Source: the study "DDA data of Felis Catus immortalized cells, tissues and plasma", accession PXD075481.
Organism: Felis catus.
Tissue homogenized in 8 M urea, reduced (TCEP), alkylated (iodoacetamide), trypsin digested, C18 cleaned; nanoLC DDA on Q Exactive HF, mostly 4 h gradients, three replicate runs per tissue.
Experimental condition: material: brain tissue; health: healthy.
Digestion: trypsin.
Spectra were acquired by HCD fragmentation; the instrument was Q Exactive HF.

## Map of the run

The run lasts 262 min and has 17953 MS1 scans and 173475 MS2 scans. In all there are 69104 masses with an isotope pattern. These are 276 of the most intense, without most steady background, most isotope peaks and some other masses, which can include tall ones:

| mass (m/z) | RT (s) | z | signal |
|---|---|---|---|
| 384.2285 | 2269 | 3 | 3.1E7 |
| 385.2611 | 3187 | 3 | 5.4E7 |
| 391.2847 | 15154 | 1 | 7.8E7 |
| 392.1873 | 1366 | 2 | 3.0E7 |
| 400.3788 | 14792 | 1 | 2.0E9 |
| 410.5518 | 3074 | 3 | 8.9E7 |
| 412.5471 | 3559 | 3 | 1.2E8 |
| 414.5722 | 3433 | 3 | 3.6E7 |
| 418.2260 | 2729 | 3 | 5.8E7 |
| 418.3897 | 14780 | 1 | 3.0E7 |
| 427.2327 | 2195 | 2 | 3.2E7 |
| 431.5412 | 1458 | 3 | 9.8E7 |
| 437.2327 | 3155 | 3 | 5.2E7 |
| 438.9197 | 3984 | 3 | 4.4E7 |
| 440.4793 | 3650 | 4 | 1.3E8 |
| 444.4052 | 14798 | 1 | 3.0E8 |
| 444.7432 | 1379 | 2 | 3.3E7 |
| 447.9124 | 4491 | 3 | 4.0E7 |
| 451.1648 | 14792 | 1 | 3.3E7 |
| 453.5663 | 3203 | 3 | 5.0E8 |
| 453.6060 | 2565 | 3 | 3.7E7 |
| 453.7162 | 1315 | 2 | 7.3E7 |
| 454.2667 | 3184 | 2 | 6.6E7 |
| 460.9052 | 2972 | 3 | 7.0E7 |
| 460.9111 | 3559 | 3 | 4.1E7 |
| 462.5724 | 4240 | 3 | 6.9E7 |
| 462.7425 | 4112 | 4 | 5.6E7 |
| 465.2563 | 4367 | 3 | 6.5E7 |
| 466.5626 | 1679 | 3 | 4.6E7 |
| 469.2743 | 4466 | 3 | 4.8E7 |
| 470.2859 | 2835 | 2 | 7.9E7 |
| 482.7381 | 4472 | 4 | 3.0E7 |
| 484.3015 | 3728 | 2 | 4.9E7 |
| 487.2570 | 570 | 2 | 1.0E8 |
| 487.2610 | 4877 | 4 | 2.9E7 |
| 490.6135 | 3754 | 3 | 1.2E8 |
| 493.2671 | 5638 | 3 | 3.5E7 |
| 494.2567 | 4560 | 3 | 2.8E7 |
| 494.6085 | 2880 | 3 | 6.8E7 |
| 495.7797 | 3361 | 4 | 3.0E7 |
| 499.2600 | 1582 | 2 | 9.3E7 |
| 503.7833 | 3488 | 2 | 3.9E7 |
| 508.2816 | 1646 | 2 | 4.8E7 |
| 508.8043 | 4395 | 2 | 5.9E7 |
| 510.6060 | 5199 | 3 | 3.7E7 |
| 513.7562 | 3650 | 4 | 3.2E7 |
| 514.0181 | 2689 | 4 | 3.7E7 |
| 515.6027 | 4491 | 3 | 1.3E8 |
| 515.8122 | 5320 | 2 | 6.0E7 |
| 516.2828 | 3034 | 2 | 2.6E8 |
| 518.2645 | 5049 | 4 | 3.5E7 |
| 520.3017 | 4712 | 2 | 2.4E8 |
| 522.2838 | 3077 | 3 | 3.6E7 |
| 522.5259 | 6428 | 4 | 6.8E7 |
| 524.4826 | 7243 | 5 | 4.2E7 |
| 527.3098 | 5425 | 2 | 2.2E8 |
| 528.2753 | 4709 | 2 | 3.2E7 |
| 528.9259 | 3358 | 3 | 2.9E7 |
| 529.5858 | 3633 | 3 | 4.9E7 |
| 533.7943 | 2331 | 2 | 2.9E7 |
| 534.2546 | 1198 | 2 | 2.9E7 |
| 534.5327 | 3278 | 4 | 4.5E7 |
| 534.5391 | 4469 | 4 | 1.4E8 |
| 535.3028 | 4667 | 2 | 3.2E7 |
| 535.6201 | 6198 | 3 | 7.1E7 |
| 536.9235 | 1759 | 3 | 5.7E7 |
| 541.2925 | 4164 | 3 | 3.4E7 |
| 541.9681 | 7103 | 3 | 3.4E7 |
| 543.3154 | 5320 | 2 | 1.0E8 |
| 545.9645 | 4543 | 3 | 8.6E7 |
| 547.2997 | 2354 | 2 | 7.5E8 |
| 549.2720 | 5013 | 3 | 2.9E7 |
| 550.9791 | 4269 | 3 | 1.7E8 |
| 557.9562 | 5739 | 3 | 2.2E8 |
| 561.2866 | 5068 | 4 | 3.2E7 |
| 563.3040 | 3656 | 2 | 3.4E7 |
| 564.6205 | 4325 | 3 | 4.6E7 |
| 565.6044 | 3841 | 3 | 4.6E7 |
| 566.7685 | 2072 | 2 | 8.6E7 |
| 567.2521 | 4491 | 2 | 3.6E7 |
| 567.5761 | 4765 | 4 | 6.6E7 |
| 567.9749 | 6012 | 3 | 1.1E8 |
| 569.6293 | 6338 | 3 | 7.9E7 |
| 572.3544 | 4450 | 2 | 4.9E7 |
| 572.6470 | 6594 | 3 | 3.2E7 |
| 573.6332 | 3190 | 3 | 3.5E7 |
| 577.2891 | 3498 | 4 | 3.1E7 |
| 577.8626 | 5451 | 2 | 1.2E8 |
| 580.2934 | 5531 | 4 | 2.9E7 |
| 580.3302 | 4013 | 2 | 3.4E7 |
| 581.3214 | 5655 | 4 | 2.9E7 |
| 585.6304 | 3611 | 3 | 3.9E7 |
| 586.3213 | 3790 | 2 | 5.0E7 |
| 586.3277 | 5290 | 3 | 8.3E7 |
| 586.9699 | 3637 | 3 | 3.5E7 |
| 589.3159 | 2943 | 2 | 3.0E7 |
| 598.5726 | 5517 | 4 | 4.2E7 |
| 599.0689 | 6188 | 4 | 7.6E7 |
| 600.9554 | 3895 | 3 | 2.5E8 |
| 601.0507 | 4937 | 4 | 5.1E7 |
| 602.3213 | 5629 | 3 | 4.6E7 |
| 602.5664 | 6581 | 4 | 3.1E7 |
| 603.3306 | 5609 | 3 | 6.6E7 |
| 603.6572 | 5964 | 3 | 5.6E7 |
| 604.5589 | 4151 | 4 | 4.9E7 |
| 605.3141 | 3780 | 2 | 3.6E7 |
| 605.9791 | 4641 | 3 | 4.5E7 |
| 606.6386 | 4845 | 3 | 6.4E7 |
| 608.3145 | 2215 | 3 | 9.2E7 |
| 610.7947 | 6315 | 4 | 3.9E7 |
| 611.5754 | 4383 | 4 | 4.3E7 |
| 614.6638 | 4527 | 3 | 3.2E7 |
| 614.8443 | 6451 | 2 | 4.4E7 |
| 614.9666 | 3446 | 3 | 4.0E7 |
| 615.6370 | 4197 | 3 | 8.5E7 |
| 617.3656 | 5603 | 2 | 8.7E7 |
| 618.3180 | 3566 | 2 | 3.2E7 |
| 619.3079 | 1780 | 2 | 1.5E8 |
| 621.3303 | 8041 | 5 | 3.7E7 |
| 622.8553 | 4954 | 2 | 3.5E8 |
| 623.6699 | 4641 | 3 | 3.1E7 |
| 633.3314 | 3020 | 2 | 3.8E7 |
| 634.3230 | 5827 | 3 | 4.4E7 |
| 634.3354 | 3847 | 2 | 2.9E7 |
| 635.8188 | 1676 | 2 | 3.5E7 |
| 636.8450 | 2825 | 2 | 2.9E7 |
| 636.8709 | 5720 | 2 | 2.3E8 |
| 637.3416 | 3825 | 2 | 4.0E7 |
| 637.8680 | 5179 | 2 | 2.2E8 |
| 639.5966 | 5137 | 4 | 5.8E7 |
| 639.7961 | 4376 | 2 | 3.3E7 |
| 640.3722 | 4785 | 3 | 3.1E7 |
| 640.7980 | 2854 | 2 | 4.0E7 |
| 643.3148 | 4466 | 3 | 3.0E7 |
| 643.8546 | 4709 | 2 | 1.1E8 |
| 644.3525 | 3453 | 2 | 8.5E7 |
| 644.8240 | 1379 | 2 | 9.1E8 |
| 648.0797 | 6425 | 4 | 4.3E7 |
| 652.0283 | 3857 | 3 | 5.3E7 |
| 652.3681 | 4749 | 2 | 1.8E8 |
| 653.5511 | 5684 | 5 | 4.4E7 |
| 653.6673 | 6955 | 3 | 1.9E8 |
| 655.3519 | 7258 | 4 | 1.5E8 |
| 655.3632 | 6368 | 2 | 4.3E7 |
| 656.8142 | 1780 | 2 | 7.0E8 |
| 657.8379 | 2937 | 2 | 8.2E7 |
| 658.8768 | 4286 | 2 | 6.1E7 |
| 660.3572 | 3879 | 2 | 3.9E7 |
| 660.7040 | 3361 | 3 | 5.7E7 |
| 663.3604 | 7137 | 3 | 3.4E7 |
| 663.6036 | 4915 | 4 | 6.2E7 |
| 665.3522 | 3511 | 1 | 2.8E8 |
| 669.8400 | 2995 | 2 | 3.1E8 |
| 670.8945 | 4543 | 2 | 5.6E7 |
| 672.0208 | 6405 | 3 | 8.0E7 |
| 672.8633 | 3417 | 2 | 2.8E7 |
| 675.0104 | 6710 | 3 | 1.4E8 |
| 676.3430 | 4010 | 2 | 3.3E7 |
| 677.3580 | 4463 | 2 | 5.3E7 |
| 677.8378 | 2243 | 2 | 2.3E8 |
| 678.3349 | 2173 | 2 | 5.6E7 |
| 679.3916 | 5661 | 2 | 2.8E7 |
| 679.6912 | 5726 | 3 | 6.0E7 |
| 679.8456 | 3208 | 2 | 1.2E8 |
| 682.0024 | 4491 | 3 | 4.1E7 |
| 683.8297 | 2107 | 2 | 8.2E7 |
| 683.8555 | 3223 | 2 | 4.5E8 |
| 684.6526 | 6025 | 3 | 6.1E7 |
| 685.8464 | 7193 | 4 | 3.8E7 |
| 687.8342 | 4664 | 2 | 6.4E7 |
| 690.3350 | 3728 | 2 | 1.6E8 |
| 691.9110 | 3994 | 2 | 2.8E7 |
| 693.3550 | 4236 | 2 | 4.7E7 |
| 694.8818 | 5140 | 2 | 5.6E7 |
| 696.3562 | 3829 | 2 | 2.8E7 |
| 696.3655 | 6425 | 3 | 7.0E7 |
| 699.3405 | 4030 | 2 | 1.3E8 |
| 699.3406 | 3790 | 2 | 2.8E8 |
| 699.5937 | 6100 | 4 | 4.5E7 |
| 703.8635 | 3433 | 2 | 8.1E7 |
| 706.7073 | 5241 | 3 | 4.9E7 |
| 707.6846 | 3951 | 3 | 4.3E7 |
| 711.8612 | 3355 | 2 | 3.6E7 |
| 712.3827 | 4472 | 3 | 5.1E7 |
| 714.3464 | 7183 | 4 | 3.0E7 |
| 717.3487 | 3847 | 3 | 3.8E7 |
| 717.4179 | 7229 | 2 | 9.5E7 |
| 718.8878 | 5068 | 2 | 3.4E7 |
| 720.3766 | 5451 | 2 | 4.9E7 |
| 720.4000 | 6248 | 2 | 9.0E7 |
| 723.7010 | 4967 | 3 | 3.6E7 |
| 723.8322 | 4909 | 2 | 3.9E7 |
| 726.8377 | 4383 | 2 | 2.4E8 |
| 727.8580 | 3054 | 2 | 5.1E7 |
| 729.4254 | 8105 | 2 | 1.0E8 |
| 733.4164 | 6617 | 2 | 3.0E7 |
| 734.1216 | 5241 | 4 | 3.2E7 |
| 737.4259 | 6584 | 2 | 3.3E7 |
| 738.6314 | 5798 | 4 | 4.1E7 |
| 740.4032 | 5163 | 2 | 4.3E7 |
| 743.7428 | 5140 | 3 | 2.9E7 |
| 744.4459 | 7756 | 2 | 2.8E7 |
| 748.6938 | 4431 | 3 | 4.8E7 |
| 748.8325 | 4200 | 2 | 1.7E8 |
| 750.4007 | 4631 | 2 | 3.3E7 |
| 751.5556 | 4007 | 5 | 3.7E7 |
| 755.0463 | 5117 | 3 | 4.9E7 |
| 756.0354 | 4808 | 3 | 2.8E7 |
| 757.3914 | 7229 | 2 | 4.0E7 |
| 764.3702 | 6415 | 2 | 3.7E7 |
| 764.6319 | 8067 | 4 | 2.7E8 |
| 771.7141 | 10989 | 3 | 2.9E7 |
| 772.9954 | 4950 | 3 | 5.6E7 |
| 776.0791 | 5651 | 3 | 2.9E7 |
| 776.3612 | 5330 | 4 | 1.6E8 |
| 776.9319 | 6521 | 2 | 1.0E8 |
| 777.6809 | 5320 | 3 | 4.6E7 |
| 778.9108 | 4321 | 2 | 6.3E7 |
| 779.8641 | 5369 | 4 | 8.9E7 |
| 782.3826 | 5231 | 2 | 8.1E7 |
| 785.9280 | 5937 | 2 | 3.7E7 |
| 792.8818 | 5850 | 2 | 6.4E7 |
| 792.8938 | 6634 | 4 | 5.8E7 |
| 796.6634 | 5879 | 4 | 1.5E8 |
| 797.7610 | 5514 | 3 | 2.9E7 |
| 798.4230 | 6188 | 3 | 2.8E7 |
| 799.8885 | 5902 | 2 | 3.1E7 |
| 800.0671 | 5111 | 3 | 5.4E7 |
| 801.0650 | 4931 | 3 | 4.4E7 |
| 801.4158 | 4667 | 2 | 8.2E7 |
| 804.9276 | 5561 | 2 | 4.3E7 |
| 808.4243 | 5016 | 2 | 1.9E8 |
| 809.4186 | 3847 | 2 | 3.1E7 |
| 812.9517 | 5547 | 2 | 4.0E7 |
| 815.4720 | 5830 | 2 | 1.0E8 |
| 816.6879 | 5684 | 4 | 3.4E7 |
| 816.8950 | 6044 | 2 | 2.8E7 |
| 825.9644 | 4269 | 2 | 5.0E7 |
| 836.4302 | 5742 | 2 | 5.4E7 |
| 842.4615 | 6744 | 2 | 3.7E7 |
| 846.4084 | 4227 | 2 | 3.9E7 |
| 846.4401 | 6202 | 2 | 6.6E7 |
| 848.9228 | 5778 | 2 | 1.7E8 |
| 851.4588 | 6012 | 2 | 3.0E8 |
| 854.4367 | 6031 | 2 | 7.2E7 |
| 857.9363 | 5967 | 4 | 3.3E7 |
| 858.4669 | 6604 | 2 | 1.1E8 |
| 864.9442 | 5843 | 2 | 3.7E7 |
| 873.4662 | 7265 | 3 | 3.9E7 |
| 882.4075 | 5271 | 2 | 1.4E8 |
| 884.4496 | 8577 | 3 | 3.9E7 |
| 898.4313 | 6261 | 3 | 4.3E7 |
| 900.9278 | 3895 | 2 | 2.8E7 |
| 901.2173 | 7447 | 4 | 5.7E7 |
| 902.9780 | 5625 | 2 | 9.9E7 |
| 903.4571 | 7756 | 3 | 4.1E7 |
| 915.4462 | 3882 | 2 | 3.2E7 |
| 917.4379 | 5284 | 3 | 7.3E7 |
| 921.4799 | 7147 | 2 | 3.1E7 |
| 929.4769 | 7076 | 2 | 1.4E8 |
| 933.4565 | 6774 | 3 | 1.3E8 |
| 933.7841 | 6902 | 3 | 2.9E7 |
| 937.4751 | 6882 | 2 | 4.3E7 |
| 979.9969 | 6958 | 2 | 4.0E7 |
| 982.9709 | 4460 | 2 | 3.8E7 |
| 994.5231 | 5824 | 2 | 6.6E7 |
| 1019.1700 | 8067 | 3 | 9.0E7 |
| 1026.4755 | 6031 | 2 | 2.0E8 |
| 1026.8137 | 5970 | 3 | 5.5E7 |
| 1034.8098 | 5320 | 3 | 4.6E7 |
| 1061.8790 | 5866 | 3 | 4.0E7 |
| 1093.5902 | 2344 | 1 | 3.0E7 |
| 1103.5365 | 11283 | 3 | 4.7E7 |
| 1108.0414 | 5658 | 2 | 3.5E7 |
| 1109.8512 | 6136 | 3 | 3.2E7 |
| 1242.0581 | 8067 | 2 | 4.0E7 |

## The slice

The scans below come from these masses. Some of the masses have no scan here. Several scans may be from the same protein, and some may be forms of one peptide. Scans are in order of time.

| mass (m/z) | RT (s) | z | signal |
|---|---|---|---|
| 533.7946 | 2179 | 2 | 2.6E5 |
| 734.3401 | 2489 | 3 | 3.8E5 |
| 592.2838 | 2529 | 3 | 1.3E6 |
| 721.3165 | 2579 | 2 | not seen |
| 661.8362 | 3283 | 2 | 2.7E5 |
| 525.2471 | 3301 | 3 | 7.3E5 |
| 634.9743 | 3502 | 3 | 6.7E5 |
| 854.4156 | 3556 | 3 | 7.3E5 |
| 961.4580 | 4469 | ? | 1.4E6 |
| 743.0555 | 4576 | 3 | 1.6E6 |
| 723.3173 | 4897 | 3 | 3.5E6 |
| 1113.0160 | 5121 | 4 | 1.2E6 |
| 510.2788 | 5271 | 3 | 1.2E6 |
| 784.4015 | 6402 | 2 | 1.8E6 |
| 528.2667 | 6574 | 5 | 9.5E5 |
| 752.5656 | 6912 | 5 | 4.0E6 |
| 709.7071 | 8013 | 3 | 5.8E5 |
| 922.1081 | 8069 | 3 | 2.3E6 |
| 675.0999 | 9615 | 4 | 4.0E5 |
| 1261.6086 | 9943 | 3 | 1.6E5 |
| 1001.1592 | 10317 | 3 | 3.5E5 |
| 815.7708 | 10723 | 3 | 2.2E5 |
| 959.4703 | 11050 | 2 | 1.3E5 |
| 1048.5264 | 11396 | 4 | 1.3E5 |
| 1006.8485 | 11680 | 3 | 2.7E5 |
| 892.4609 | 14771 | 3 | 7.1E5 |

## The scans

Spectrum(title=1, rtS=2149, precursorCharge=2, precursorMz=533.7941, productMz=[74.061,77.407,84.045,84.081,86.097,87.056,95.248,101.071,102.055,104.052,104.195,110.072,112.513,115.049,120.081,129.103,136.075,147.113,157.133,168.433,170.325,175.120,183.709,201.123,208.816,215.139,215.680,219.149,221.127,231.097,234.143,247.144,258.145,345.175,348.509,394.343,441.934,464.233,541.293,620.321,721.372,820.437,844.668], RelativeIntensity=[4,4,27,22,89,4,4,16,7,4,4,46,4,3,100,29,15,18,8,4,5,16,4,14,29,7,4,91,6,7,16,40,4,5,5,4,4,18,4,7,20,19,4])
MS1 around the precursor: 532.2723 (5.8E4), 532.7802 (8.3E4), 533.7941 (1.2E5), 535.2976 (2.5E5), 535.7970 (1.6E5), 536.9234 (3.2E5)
Best match: FVVTGVTESK - very strong, 99%
What each peak is: {"imm(T)": 74.061, "imm(E-H2O)": 84.045, "imm(K-NH3)": 84.081, "imm(E)": 102.055, "imm(F)": 120.081, "y1-H2O": 129.103, "y1": 147.113, "internal VT": 201.123, "a2": 219.149, "internal TE": 231.097, "y2": 234.143, "b2": 247.144, "internal VTG": 258.145, "y3-H2O": 345.175, "y4": 464.233, "y6": 620.321, "y7": 721.372, "y8": 820.437}

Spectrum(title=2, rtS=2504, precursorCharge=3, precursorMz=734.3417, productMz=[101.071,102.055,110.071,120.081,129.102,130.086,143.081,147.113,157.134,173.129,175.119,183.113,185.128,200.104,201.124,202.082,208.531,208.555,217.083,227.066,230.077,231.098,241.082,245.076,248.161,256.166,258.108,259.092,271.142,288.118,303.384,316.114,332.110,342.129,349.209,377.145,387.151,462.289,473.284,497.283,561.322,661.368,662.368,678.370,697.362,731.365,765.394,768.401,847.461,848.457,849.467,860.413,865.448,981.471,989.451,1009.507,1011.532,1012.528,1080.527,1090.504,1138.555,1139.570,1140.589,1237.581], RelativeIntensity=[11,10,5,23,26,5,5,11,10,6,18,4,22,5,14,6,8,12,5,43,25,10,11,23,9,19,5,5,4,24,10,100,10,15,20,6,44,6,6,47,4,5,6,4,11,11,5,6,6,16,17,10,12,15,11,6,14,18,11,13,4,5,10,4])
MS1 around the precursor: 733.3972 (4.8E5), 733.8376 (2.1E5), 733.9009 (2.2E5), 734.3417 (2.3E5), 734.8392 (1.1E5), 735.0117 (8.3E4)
Best match: EETLSEDMKEGSPAAEPPQR - strong, 90%
What each peak is: {"imm(Q)": 101.071, "a1": 102.055, "y1": 175.119, "a2": 231.098, "b2-H2O": 241.082, "b2": 259.092, "b3-H2O": 342.129, "y4": 497.283, "y6": 697.362, "y7": 768.401, "y8": 865.448, "y10": 1009.507, "y11": 1138.555}

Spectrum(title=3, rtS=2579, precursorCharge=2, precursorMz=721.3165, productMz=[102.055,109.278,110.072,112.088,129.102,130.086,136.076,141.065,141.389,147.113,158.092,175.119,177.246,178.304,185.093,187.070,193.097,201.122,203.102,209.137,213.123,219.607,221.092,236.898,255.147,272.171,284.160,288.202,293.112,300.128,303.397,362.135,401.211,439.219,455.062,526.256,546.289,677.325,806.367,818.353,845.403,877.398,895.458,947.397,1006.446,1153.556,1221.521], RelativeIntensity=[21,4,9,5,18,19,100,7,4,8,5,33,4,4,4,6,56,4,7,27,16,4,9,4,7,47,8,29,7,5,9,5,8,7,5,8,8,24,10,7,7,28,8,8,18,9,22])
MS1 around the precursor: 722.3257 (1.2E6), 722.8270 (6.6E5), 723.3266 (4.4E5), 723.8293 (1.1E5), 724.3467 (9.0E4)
Best match: GYGGTEAEFEEPR - very strong, 99%
What each peak is: {"imm(E)": 102.055, "imm(R-NH3)": 112.088, "imm(Y)": 136.076, "y1-NH3": 158.092, "y1": 175.119, "a2": 193.097, "b2": 221.092, "y2-NH3": 255.147, "y2": 272.171, "y3": 401.211, "y5": 677.325, "y6": 806.367, "y7": 877.398, "y8": 1006.446}

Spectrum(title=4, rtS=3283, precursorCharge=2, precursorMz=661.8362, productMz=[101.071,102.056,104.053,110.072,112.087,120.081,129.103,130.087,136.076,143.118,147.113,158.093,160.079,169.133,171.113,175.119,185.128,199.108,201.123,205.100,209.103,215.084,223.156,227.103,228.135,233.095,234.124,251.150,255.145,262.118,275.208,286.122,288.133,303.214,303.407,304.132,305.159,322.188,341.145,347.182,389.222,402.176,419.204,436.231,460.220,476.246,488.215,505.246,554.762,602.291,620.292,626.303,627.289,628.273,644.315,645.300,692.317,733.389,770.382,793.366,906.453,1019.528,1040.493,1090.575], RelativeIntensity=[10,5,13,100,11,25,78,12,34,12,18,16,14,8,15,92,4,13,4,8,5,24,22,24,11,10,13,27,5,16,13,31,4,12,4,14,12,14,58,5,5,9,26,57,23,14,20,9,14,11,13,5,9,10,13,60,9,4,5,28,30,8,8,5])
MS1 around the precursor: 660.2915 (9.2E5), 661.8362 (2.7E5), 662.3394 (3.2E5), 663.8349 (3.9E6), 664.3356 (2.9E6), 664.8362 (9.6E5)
Best match: MTAILTTDVSDR - very strong, 99%
What each peak is: {"imm(M)": 104.053, "imm(R-NH3)": 112.087, "y1-NH3": 158.093, "y1": 175.119, "a2": 205.100, "b2-H2O": 215.084, "b2": 233.095, "b3-H2O": 286.122, "b3": 304.132, "y4": 476.246, "y6": 692.317, "y7": 793.366, "y8": 906.453, "y9": 1019.528, "y10": 1090.575}

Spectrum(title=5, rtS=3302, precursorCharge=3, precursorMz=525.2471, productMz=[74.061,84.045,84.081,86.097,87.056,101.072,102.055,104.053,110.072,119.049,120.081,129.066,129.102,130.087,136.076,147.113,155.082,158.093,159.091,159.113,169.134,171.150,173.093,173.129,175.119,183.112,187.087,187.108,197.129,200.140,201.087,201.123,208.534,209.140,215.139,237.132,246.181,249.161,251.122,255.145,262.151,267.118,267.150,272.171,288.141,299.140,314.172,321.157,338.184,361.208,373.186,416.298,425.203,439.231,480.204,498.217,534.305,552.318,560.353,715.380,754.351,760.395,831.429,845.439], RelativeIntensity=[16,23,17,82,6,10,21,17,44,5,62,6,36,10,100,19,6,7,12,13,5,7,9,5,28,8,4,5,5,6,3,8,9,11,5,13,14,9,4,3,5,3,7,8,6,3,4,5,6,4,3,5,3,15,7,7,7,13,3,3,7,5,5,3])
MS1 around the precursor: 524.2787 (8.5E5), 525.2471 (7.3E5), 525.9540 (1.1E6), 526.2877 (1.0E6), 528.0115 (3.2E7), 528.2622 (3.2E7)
Best match: HVC(+57.02)TMETYITYR - very strong, 99%
What each peak is: {"imm(T)": 74.061, "imm(E-H2O)": 84.045, "imm(L/I)": 86.097, "imm(E)": 102.055, "imm(M)": 104.053, "imm(H)": 110.072, "imm(Y)": 136.076, "y1-NH3": 158.093, "y1": 175.119, "internal IT-H2O": 197.129, "a2": 209.140, "internal IT": 215.139, "b2": 237.132, "y2-NH3": 321.157, "y2": 338.184, "y3": 439.231, "b4-H2O": 480.204, "b4": 498.217, "y4-H2O": 534.305, "y4": 552.318, "y5": 715.380}

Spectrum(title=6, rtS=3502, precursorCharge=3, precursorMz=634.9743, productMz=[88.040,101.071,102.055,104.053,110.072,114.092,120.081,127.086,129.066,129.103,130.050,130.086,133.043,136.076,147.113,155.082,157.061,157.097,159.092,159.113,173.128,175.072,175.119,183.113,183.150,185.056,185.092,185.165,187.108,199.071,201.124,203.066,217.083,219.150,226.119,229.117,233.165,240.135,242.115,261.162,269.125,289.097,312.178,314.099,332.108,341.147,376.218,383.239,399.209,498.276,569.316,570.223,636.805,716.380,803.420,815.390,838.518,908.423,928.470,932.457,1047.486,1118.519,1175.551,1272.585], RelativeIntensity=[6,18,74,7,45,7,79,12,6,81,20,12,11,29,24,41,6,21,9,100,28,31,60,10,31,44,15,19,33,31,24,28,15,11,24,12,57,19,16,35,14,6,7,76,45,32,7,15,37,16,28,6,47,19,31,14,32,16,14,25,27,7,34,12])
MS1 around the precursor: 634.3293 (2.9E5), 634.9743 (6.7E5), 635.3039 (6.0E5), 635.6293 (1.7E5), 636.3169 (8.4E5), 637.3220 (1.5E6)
Best match: DSEVLSPGADESFAVSHR - very strong, 99%
What each peak is: {"a1": 88.040, "internal GA-CO": 101.071, "imm(E)": 102.055, "imm(H)": 110.072, "imm(F)": 120.081, "internal PG-CO": 127.086, "internal GA": 129.066, "internal PG": 155.082, "internal SP-CO": 157.097, "internal VS-CO": 159.113, "internal LS-CO": 173.128, "a2": 175.072, "y1": 175.119, "internal LS-H2O": 183.113, "b2-H2O": 185.056, "internal SP": 185.092, "internal VS": 187.108, "internal SE-H2O": 199.071, "internal LS": 201.124, "b2": 203.066, "internal SE": 217.083, "internal PGA": 226.119, "internal EV": 229.117, "internal SPG": 242.115, "y2": 312.178, "b3-H2O": 314.099, "b3": 332.108, "internal PGAD": 341.147, "y3": 399.209, "y4": 498.276, "y5": 569.316, "y12²⁺": 636.805, "y6": 716.380, "y7": 803.420, "y8": 932.457, "y9": 1047.486, "y10": 1118.519, "y11": 1175.551, "y12": 1272.585}

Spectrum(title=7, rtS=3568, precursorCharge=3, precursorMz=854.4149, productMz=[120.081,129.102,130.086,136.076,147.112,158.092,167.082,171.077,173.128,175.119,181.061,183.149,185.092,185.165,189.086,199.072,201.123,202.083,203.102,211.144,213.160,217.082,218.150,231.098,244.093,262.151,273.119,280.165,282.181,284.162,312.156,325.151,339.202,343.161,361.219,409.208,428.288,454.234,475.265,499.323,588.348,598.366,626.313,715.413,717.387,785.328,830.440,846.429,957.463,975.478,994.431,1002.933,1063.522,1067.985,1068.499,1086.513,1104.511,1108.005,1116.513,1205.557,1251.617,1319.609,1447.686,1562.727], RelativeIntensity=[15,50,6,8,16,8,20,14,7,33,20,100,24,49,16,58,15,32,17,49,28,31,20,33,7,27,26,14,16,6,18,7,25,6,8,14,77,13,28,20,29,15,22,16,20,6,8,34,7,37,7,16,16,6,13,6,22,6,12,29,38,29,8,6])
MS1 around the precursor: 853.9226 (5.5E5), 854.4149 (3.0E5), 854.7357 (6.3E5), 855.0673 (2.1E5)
Best match: ESLPLQDTDDKNTEEEELNVSR - very strong, 99%
What each peak is: {"y1-NH3": 158.092, "y1": 175.119, "a2": 189.086, "b2-H2O": 199.072, "b2": 217.082, "y2": 262.151, "b3-H2O": 312.156, "internal PLQ": 339.202, "y3": 361.219, "b4-H2O": 409.208, "y4": 475.265, "y5": 588.348, "y6": 717.387, "y7": 846.429, "y8-H2O": 957.463, "y8": 975.478, "y17-NH3²⁺": 1002.933, "y18²⁺": 1067.985, "y9-H2O": 1086.513, "y9": 1104.511, "y19-NH3²⁺": 1108.005, "y19²⁺": 1116.513, "y10": 1205.557, "y11": 1319.609, "y12": 1447.686, "y13": 1562.727}

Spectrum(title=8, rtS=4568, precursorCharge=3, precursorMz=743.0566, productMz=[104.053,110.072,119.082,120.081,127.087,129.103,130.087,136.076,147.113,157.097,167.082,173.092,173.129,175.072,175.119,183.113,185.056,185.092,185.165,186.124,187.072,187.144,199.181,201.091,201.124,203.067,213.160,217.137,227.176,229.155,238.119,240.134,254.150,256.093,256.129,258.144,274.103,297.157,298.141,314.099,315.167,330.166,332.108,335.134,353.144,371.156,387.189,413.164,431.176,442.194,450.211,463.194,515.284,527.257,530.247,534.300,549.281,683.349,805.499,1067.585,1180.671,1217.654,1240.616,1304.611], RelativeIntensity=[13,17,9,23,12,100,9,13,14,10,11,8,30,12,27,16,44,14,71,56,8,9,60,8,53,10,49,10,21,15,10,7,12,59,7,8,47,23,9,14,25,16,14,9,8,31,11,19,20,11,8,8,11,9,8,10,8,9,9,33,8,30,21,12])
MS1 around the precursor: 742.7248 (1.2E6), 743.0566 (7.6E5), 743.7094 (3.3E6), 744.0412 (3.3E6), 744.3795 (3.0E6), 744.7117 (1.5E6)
Best match: DSAMIDDTVVIPSHQVSTLAK - strong, 90%
What each peak is: {"imm(M)": 104.053, "imm(H)": 110.072, "y1-H2O": 129.103, "y1-NH3": 130.087, "y1": 147.113, "a2": 175.072, "b2-H2O": 185.056, "y2-NH3": 201.124, "b2": 203.067, "b3-H2O": 256.093, "b3": 274.103, "internal QVS-H2O": 297.157, "internal DDT-H2O": 314.099, "internal QVS": 315.167, "internal DDT": 332.108, "internal DDTV": 431.176, "internal PSHQ": 450.211, "y10²⁺": 534.300, "internal PSHQV": 549.281, "y10": 1067.585, "y11": 1180.671}

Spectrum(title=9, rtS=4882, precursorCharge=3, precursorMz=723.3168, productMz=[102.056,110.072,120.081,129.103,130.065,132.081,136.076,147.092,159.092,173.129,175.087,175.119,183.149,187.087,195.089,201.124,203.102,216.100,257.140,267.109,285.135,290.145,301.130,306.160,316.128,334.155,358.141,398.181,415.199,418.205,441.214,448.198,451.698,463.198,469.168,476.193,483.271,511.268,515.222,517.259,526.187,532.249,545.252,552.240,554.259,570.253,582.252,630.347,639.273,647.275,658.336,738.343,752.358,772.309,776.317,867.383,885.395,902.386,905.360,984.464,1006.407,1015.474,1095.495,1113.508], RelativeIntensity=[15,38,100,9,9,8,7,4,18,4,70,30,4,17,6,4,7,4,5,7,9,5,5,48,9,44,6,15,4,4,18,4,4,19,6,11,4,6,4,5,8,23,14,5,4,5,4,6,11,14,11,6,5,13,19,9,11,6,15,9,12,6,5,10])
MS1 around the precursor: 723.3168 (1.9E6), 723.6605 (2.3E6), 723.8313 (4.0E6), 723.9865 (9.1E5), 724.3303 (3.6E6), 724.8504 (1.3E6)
Best match: IPYHFPMEFTEEDNQDR - very strong, 99%
What each peak is: {"imm(E)": 102.056, "imm(H)": 110.072, "imm(F)": 120.081, "imm(Y)": 136.076, "y1": 175.119, "a2": 183.149, "y2": 290.145, "internal PME": 358.141, "internal PYH": 398.181, "y3": 418.205, "internal YHF": 448.198, "a4": 483.271, "b4": 511.268, "y4-NH3": 515.222, "y4": 532.249, "internal PYHF": 545.252, "y5": 647.275, "b5": 658.336, "y6": 776.317, "y7": 905.360, "y8": 1006.407, "b8": 1015.474}

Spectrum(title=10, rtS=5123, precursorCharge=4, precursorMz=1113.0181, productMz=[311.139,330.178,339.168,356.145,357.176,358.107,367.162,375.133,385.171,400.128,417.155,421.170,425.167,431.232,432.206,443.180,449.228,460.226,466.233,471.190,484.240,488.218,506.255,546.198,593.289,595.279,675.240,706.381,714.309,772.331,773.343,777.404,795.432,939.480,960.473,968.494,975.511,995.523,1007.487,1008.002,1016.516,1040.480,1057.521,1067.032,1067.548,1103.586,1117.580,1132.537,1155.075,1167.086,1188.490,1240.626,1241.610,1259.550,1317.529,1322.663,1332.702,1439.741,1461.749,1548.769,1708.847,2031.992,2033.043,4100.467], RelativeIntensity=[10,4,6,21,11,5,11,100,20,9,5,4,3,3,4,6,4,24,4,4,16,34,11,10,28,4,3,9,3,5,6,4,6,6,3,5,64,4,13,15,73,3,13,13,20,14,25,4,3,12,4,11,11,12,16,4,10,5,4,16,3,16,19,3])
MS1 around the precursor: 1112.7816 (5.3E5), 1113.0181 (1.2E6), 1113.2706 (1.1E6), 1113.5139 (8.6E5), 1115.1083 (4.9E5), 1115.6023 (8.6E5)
Best match: MQDLPEESSLEC(+57.02)QQEYFVTTPGTEVSETQKPTAISGSQSK picked at isotope +2 - moderate, 80%; alternatively MQDLPEESSLEC(+57.02)QQ(+0.98)EYFVTTPGTEVSETQKPTAISGSQSK picked at isotope +1 - very weak, 10%; alternatively MQDLPEESSLEC(+57.02)Q(+0.98)QEYFVTTPGTEVSETQKPTAISGSQSK picked at isotope +1 - very weak, 10%
What each peak is (first sequence): {"internal YF": 311.139, "internal PEE": 356.145, "internal QDL": 357.176, "b3-NH3": 358.107, "b3": 375.133, "internal PGTE": 385.171, "internal C(+57.02)QQ": 417.155, "internal QEY": 421.170, "y4-H2O": 431.232, "y4-NH3": 432.206, "y4": 449.228, "b4-NH3": 471.190, "internal PGTEV": 484.240, "b4": 488.218, "y5": 506.255, "internal EC(+57.02)QQ": 546.198, "y6": 593.289, "y7": 706.381, "b6": 714.309, "y8": 777.404, "y18²⁺": 939.480, "y10": 975.511, "y20-NH3²⁺": 1008.002, "y20²⁺": 1016.516, "y21²⁺": 1067.032, "y11": 1103.586, "y22²⁺": 1117.580, "y23²⁺": 1167.086, "y24²⁺": 1240.626, "b11": 1259.550, "y13": 1332.702, "y14": 1461.749, "y15": 1548.769, "y20": 2031.992}

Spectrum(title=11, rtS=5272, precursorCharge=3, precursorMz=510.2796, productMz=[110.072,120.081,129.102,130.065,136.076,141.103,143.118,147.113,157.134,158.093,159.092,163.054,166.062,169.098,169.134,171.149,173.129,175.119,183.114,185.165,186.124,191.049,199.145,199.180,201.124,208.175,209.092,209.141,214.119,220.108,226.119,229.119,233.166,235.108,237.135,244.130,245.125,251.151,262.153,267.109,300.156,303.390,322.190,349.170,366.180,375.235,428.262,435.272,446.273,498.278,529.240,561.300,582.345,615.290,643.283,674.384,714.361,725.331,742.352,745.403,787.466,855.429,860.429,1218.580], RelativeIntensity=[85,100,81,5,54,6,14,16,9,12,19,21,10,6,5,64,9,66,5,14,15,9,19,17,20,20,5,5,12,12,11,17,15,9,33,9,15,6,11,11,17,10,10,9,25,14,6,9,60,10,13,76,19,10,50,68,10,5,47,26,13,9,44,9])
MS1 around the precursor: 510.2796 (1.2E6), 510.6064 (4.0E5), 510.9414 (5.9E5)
Best match: VHEYNVLLDALSR - very strong, 99%
What each peak is: {"imm(H)": 110.072, "imm(Y)": 136.076, "y1-NH3": 158.093, "internal LS-CO": 173.129, "y1": 175.119, "internal LS-H2O": 183.114, "internal NV-CO": 186.124, "internal LS": 201.124, "a2": 209.141, "internal NV": 214.119, "internal LD": 229.119, "b2": 237.135, "y2-NH3": 245.125, "y2": 262.153, "internal HE": 267.109, "internal LDA": 300.156, "b3": 366.180, "y3": 375.235, "y4-H2O": 428.262, "y4": 446.273, "b4": 529.240, "y5": 561.300, "a5": 615.290, "b5": 643.283, "y6": 674.384, "a6": 714.361, "b6-NH3": 725.331, "b6": 742.352, "y7": 787.466, "b7": 855.429}
Probably co-isolated: VVLDDKDYFLFR (3+), giving b2 199.145, y2 322.190, y3 435.272, y5 745.403, y6 860.429, y9 1218.580

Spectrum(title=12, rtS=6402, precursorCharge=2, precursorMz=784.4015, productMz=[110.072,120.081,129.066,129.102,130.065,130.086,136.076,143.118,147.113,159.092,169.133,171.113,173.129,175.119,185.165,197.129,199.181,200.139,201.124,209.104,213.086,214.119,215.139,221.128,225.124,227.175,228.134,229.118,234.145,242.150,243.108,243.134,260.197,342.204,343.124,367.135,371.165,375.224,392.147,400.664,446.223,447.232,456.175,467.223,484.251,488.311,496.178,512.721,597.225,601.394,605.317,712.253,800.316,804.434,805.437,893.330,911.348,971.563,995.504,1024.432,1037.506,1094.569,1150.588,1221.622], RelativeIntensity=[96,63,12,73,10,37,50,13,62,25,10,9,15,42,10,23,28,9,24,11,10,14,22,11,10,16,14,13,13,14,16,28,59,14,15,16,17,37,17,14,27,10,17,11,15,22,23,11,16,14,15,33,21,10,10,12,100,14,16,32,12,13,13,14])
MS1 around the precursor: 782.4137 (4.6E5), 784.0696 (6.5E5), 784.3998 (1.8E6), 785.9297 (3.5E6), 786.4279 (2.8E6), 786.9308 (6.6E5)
Best match: DSTGLVNYLTEDLK - strong, 90%
What each peak is: {"y1-H2O": 129.102, "y1-NH3": 130.086, "imm(Y)": 136.076, "y1": 147.113, "y2": 260.197, "b4-H2O": 343.124, "y3": 375.224, "y5": 605.317, "y8": 995.504, "y9": 1094.569}

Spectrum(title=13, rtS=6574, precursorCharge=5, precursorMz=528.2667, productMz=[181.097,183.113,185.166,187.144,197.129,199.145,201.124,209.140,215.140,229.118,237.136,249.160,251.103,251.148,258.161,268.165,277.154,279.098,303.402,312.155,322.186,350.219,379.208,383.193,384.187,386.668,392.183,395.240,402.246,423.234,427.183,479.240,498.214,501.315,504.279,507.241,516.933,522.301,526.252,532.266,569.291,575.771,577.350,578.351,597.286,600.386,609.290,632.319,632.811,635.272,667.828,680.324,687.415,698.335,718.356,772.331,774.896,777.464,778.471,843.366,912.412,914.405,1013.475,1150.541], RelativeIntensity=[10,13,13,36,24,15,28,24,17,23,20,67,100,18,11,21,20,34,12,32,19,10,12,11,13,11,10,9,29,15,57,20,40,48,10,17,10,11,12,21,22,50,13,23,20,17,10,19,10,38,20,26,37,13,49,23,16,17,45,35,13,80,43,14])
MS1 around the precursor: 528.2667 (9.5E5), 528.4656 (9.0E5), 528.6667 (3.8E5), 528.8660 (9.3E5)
Best match: APVDDVTLDYLTALHVAAHCGHYR - very strong, 99%
What each peak is: {"b3": 268.165, "internal PVD": 312.155, "internal ALH": 322.186, "internal LHV": 350.219, "internal HVAA": 379.208, "b4": 383.193, "y10³⁺": 384.187, "y6²⁺": 386.668, "internal LDY": 392.183, "internal TALH": 423.234, "internal PVDD": 427.183, "y13³⁺": 479.240, "b5": 498.214, "y9²⁺": 507.241, "y14³⁺": 516.933, "internal PVDDV": 526.252, "y4": 532.266, "a6": 569.291, "y10²⁺": 575.771, "b6": 597.286, "y11²⁺": 632.319, "y5": 635.272, "y12²⁺": 667.828, "b7-H2O": 680.324, "b7": 698.335, "y13²⁺": 718.356, "y6": 772.331, "y14²⁺": 774.896, "y7": 843.366, "y8": 914.405, "y9": 1013.475, "y10": 1150.541}

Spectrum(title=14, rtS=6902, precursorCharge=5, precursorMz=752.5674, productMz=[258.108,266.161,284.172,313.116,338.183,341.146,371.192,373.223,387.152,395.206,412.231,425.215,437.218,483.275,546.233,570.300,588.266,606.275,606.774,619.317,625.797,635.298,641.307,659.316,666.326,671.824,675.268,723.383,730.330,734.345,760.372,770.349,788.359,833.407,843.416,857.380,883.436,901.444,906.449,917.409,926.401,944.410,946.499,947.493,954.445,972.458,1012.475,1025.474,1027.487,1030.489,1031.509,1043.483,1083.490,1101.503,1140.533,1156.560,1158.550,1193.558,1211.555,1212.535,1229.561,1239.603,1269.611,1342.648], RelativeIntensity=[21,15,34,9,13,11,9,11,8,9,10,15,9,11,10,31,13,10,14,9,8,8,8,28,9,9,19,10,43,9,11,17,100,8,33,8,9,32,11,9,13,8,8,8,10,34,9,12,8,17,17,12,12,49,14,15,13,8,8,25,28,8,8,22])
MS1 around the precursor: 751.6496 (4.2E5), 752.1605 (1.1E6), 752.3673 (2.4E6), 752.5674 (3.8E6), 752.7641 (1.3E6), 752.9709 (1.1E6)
Best match: ISHSYAEIEQTIALDHSEGFSVLQEELC(+57.02)SAQHK picked at isotope +2 - very strong, 98%
What each peak is: {"internal EQ": 258.108, "y2-H2O": 266.161, "y2": 284.172, "b3": 338.183, "internal IEQ": 371.192, "internal QEE": 387.152, "y3-NH3": 395.206, "y3": 412.231, "b4": 425.215, "internal ALDH": 437.218, "y5": 570.300, "y10-H2O²⁺": 606.275, "y10-NH3²⁺": 606.774, "b6-H2O": 641.307, "b6": 659.316, "y11²⁺": 671.824, "y6": 730.330, "b7-H2O": 770.349, "b7": 788.359, "y22³⁺": 833.407, "y7": 843.416, "b8-H2O": 883.436, "b8": 901.444, "y8-H2O": 954.445, "y8": 972.458, "b9-H2O": 1012.475, "b9": 1030.489, "y18²⁺": 1043.483, "y9-H2O": 1083.490, "y9": 1101.503, "y30³⁺": 1140.533, "b10": 1158.550, "y10-H2O": 1211.555, "y10-NH3": 1212.535, "y10": 1229.561, "y11": 1342.648}

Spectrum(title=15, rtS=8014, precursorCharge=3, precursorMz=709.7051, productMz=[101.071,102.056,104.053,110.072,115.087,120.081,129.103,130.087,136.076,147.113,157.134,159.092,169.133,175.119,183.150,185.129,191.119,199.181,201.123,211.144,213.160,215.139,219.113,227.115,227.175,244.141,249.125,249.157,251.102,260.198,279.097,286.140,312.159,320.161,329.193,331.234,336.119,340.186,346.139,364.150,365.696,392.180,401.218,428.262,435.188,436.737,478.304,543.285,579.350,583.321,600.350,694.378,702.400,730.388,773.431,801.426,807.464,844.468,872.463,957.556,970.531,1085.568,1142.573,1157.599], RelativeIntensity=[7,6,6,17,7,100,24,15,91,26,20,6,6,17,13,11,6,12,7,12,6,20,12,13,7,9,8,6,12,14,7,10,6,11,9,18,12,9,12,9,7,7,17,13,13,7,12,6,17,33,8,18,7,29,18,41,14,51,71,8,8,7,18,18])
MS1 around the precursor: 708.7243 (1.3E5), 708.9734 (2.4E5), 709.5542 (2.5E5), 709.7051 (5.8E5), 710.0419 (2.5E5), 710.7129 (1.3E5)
Best match: SRPLEFAAIGDYLDTFALK - very strong, 99%
What each peak is: {"imm(E)": 102.056, "imm(F)": 120.081, "y1-H2O": 129.103, "y1-NH3": 130.087, "imm(Y)": 136.076, "y1": 147.113, "internal AI-CO": 157.134, "internal PL-CO": 183.150, "internal AI": 185.129, "internal FA-CO": 191.119, "internal PL": 211.144, "internal FA": 219.113, "b2-NH3": 227.115, "b2": 244.141, "internal TF": 249.125, "internal DY-CO": 251.102, "y2": 260.198, "internal DY": 279.097, "internal IGD": 286.140, "internal TFA": 320.161, "y3": 331.234, "internal GDY": 336.119, "internal PLE": 340.186, "internal DTF-H2O": 346.139, "internal DTF": 364.150, "b6²⁺": 365.696, "internal DYL": 392.180, "b7²⁺": 401.218, "internal DTFA": 435.188, "b8²⁺": 436.737, "y4": 478.304, "y9²⁺": 543.285, "y5": 579.350, "b5": 583.321, "y6": 694.378, "b6": 730.388, "a7": 773.431, "b7": 801.426, "y7": 807.464, "a8": 844.468, "b8": 872.463, "y8": 970.531, "y10": 1142.573, "b11": 1157.599}

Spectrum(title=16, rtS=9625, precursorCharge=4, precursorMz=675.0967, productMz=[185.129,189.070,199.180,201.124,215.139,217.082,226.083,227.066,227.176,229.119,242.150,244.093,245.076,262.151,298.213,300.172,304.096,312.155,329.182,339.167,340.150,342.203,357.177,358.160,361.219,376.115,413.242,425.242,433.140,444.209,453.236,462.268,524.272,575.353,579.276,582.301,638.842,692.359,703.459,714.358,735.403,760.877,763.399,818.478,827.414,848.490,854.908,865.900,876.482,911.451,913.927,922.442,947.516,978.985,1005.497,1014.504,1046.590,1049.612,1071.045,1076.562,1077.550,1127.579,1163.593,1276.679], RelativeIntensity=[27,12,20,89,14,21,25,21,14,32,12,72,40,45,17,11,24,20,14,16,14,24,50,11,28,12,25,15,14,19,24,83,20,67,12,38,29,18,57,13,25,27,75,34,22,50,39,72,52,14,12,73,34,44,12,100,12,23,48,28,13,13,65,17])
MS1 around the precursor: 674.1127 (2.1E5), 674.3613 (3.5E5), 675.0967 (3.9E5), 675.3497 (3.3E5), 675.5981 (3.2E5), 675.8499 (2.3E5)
Best match: none found

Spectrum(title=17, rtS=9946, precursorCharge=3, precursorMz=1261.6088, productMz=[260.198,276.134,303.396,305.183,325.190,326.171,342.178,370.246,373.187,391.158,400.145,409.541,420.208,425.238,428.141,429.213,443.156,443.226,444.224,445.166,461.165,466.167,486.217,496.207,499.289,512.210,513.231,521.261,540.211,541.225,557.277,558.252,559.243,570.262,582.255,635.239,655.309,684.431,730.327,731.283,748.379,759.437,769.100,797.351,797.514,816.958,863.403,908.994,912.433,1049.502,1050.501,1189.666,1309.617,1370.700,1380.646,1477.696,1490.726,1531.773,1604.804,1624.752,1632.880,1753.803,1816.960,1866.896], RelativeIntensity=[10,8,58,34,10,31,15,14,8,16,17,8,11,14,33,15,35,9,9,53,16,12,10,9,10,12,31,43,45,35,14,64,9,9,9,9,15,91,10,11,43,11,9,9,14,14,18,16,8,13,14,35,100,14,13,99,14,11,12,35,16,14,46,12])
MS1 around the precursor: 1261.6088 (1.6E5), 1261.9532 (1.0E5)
Best match: SENNLQEDLFDQ(+0.98)ILAGKLEFPAPYWDNITDSAK - weak, 45%; alternatively SENNLQEDLFDQILAGKLEFPAPYWDNITDSAK picked at isotope +1 - very weak, 35%; alternatively SENNLQ(+0.98)EDLFDQILAGKLEFPAPYWDNITDSAK - very weak, 5%
What each peak is (first sequence): {"y3": 305.183, "internal NNL": 342.178, "internal LAGK": 370.246, "y4": 420.208, "b4-NH3": 428.141, "internal PAPY": 429.213, "b4": 445.166, "internal LQED": 486.217, "y5": 521.261, "b5-NH3": 541.225, "b5": 558.252, "y11²⁺": 655.309, "y7": 748.379, "b7-H2O": 797.351, "y8": 863.403, "y9": 1049.502, "y9 M+1": 1050.501, "y11": 1309.617, "y24²⁺": 1370.700, "y12": 1380.646, "y13": 1477.696, "y14": 1624.752, "y15": 1753.803, "y16": 1866.896}

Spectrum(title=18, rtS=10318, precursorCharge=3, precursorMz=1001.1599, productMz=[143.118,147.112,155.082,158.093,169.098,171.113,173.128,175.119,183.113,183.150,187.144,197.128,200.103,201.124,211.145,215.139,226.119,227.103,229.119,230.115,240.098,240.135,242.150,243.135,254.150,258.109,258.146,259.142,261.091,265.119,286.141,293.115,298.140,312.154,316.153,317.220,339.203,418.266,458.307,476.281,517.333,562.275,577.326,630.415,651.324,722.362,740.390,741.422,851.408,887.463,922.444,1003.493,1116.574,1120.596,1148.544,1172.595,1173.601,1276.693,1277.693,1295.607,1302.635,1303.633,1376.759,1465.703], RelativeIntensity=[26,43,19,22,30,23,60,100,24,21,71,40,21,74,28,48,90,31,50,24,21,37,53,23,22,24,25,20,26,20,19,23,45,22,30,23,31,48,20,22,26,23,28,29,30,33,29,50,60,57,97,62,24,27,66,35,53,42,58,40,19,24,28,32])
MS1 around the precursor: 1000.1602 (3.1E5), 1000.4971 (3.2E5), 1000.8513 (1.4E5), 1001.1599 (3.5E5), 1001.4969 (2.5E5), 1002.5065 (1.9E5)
Best match: (-17.03)-QFAAIHAEAPEFMEMSVEQEILVTGIK - strong, 90%
What each peak is: {"y1": 147.112, "y4-NH3²⁺": 201.124, "internal VTG-H2O": 240.135, "internal VTG": 258.146, "internal EAP": 298.140, "internal SVE": 316.153, "y3": 317.220, "y4": 418.266, "y5": 517.333, "y6": 630.415, "b6": 651.324, "b7": 722.362, "b8": 851.408, "b9": 922.444, "b11": 1148.544, "b12": 1295.607}

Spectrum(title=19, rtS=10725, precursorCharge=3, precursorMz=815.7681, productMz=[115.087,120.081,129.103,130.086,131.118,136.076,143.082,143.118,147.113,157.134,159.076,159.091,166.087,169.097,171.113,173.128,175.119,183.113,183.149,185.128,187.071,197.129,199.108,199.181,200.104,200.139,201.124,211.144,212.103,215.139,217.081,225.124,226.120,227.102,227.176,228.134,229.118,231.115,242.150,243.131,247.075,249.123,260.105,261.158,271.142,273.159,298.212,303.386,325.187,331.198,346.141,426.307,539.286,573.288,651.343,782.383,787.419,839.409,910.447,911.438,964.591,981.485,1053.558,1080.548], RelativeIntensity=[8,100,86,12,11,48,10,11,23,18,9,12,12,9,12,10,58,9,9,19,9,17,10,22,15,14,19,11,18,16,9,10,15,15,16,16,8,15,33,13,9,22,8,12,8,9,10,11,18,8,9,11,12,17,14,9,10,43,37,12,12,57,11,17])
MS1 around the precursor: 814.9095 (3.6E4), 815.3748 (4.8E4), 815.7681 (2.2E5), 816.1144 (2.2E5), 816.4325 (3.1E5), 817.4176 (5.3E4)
Best match: ALKLPNLVDMAAQVAAGMAYIER - strong, 90%
What each peak is: {"imm(Y)": 136.076, "a2": 157.134, "y1": 175.119, "b2": 185.128, "internal AAG": 200.104, "internal VAA": 242.150, "internal AGM": 260.105, "internal AAQ": 271.142, "internal LPN": 325.187, "internal VDM": 346.141, "b4": 426.307, "internal PNLVD": 539.286, "y5": 651.343, "y6": 782.383, "y7": 839.409, "y8": 910.447, "b9": 964.591, "y9": 981.485, "y10": 1080.548}

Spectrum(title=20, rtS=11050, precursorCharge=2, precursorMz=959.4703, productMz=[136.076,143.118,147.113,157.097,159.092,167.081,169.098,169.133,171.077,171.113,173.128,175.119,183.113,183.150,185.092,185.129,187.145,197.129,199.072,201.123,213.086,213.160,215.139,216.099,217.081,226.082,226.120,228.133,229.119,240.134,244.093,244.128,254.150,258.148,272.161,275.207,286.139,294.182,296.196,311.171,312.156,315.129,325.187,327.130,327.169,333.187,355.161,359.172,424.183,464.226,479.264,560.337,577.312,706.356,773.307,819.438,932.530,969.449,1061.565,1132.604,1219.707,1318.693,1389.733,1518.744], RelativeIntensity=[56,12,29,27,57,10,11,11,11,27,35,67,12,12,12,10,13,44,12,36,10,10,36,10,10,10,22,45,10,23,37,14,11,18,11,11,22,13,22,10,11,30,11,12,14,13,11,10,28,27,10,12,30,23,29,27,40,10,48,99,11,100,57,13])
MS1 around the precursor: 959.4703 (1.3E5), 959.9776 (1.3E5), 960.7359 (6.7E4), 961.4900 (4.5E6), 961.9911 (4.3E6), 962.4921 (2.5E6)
Best match: DGLNEAWAELLELMGTR - very strong, 99%
What each peak is: {"internal GL-CO": 143.118, "imm(W)": 159.092, "internal GL": 171.113, "y1": 175.119, "internal NE-CO": 216.099, "internal NE-H2O": 226.082, "internal LN": 228.133, "internal NE": 244.093, "a3": 258.148, "b3": 286.139, "internal NEA": 315.129, "y3": 333.187, "y4": 464.226, "y5": 577.312, "y6": 706.356, "y7": 819.438, "y8": 932.530, "y9": 1061.565, "y10": 1132.604, "y11": 1318.693, "y12": 1389.733, "y13": 1518.744}

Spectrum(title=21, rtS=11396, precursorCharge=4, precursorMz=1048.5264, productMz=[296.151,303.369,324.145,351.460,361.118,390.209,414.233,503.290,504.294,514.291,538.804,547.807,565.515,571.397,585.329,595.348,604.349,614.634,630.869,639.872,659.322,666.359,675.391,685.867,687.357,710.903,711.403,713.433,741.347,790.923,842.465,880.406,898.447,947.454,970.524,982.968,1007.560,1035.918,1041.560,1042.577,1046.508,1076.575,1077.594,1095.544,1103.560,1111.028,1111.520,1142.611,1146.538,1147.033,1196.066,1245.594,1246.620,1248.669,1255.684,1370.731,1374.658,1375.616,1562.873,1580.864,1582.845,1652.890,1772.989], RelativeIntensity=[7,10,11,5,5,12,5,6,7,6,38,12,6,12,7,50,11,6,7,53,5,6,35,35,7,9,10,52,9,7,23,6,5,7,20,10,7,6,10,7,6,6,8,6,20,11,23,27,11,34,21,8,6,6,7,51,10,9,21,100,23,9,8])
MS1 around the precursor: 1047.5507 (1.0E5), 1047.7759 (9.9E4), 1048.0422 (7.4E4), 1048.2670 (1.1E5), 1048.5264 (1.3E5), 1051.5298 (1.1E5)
Best match: HWEWLQQMLEVHQFAQEAVVADAWLTAQEPLLQSR picked at isotope +3 - moderate, 80%; alternatively HWEWLQQ(+0.98)MLEVHQFAQEAVVADAWLTAQEPLLQSR picked at isotope +2 - very weak, 5%
What each peak is (first sequence): {"a2": 296.151, "b2": 324.145, "y3": 390.209, "internal LTAQ": 414.233, "y4": 503.290, "y4 M+1": 504.294, "y6": 713.433, "y7": 842.465, "b6": 880.406, "y8": 970.524, "y9": 1041.560, "b16²⁺": 1046.508, "y29³⁺": 1103.560, "b17²⁺": 1111.028, "b17²⁺ M+1": 1111.520, "y10": 1142.611, "b18²⁺": 1146.538, "b18²⁺ M+1": 1147.033, "b19²⁺": 1196.066, "b20²⁺": 1245.594, "y11": 1255.684}

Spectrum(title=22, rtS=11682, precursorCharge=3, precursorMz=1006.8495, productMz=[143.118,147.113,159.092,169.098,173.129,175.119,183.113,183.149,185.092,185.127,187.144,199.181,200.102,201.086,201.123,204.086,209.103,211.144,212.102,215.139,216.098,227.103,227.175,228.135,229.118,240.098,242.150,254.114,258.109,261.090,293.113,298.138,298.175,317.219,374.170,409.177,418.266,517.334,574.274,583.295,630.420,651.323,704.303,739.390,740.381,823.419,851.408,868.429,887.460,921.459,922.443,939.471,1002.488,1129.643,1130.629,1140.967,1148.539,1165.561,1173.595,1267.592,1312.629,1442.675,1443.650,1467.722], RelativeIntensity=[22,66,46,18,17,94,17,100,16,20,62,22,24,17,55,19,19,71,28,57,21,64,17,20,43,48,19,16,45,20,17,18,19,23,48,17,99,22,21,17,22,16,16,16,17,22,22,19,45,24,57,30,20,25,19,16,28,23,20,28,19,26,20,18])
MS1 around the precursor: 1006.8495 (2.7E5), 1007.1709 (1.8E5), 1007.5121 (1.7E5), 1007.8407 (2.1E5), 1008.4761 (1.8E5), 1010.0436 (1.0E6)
Against scan 18, this peptide measures about 17.07 Da heavier. Shared peaks include scan 18's y1, y3, y4, y5 and y6.
Best match: QFAAIHAEAPEFMEMSVEQEILVTGIK - strong, 90%
What each peak is: {"y1": 147.113, "y4-NH3²⁺": 201.123, "internal EAP": 298.138, "y3": 317.219, "internal PEF": 374.170, "y4": 418.266, "y5": 517.334, "b11-H2O²⁺": 574.274, "y6": 630.420, "b6-NH3": 651.323, "b7": 739.390, "b8-NH3": 851.408, "b8": 868.429, "b9-H2O": 921.459, "b9-NH3": 922.443, "b9": 939.471, "y10": 1129.643, "b11-NH3": 1148.539, "b11": 1165.561, "b12": 1312.629}

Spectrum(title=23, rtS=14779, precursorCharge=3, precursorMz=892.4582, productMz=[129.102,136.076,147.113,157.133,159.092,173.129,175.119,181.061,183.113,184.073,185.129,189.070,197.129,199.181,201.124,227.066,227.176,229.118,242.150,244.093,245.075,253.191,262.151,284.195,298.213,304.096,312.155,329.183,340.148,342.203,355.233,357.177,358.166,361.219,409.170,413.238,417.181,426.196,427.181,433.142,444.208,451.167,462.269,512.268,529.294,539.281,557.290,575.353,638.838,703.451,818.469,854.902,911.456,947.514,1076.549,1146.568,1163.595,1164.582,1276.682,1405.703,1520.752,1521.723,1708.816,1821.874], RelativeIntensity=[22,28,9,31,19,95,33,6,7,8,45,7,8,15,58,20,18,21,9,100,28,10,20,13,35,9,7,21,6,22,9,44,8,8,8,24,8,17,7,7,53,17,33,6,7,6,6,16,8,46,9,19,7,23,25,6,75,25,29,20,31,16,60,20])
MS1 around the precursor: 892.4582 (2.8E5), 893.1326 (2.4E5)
Best match: SLQDIIAILGMDELSEEDKLTVSR - very strong, 99%
What each peak is: {"internal IA-CO": 157.133, "a2": 173.129, "y1": 175.119, "b2-H2O": 183.113, "internal IA": 185.129, "internal GM": 189.070, "internal II-CO": 199.181, "b2": 201.124, "internal DE-H2O": 227.066, "internal II": 227.176, "internal DI": 229.118, "internal LQ": 242.150, "internal QD": 244.093, "internal DE": 245.075, "y2": 262.151, "internal ILG": 284.195, "internal IIA": 298.213, "internal GMD": 304.096, "b3-NH3": 312.155, "b3": 329.183, "internal DII": 342.203, "internal AILG": 355.233, "internal LQD": 357.177, "y3": 361.219, "internal DIIA": 413.238, "internal LGMD": 417.181, "b4-H2O": 426.196, "b4-NH3": 427.181, "internal GMDE": 433.142, "b4": 444.208, "y4": 462.269, "a5": 529.294, "b5-H2O": 539.281, "b5": 557.290, "y5": 575.353, "y11²⁺": 638.838, "y6": 703.451, "y7": 818.469, "y15²⁺": 854.902, "y16²⁺": 911.456, "y8": 947.514, "y9": 1076.549, "y10-NH3": 1146.568, "y10": 1163.595, "y11": 1276.682, "y12": 1405.703, "y13": 1520.752, "y15": 1708.816, "y16": 1821.874}

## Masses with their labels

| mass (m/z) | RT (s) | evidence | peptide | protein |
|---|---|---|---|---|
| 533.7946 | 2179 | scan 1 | FVVTGVTESK | ANK2 |
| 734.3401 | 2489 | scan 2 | EETLSEDMKEGSPAAEPPQR | ANK2 |
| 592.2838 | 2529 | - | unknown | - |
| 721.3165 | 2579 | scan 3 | GYGGTEAEFEEPR | LRPAP1 |
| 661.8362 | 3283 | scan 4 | MTAILTTDVSDR | ANK2 |
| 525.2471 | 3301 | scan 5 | HVC(+57.02)TMETYITYR | SNX30 |
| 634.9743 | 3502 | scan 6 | DSEVLSPGADESFAVSHR | ANK2 |
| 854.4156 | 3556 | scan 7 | ESLPLQDTDDKNTEEEELNVSR | ANK2 |
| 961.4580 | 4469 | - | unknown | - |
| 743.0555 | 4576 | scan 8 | DSAMIDDTVVIPSHQVSTLAK | ANK2 |
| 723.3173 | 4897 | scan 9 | IPYHFPMEFTEEDNQDR | CLU |
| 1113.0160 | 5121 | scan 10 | MQDLPEESSLEC(+57.02)QQEYFVTTPGTEVSETQKPTAISGSQSK picked at isotope +2 (uncertain) | ANK2 |
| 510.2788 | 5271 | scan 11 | VHEYNVLLDALSR | LRPAP1 |
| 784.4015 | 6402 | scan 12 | DSTGLVNYLTEDLK | ANK2 |
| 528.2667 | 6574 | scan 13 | APVDDVTLDYLTALHVAAHCGHYR | ANK2 |
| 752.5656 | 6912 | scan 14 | ISHSYAEIEQTIALDHSEGFSVLQEELC(+57.02)SAQHK picked at isotope +2 | ANK2 |
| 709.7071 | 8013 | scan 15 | SRPLEFAAIGDYLDTFALK | SNX30 |
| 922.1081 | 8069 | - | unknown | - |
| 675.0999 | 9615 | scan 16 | unknown | - |
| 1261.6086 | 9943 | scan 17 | SENNLQEDLFDQ(+0.98)ILAGKLEFPAPYWDNITDSAK (uncertain) | DCLK2 |
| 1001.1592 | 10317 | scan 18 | (-17.03)-QFAAIHAEAPEFMEMSVEQEILVTGIK | ATP5F1B |
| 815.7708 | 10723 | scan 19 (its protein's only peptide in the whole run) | ALKLPNLVDMAAQVAAGMAYIER | FYN (rests on one peptide) |
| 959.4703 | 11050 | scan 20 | DGLNEAWAELLELMGTR | SPTBN4 |
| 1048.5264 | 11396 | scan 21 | HWEWLQQMLEVHQFAQEAVVADAWLTAQEPLLQSR picked at isotope +3 (uncertain) | SPTBN4 |
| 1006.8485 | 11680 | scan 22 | QFAAIHAEAPEFMEMSVEQEILVTGIK | ATP5F1B |
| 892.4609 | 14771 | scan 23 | SLQDIIAILGMDELSEEDKLTVSR | ATP5F1B |

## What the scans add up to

- Scans 1, 2, 4, 6, 7, 8, 10, 12, 13 and 14: 10 peptides of Ankyrin 2 (ANK2, A0ABI7Y0V4). These scans cover residues 371-394, 932-952, 1543-1554, 1658-1671, 2081-2090, 2443-2460, 2836-2857, 3164-3183, 3684-3716 and 3781-3820 of its 4159 residues.
- Scans 3 and 11: 2 peptides of LDL receptor related protein associated protein 1 (LRPAP1, A0ABI7ZB08). These scans cover residues 338-350 and 400-412 of its 513 residues.
- Scans 5 and 15: 2 peptides of Sorting nexin-30 (SNX30, A0ABI7WYI6). These scans cover residues 101-112 and 237-255 of its 490 residues.
- Scans 18, 22 and 23: 2 peptides of ATP synthase subunit beta (ATP5F1B, A0ABI7XJT4). These scans cover residues 162-188 and 433-456 of its 528 residues.
- Scans 20 and 21: 2 peptides of Spectrin beta chain (SPTBN4, A0ABI8AMJ1). These scans cover residues 1814-1830 and 2044-2078 of its 2568 residues.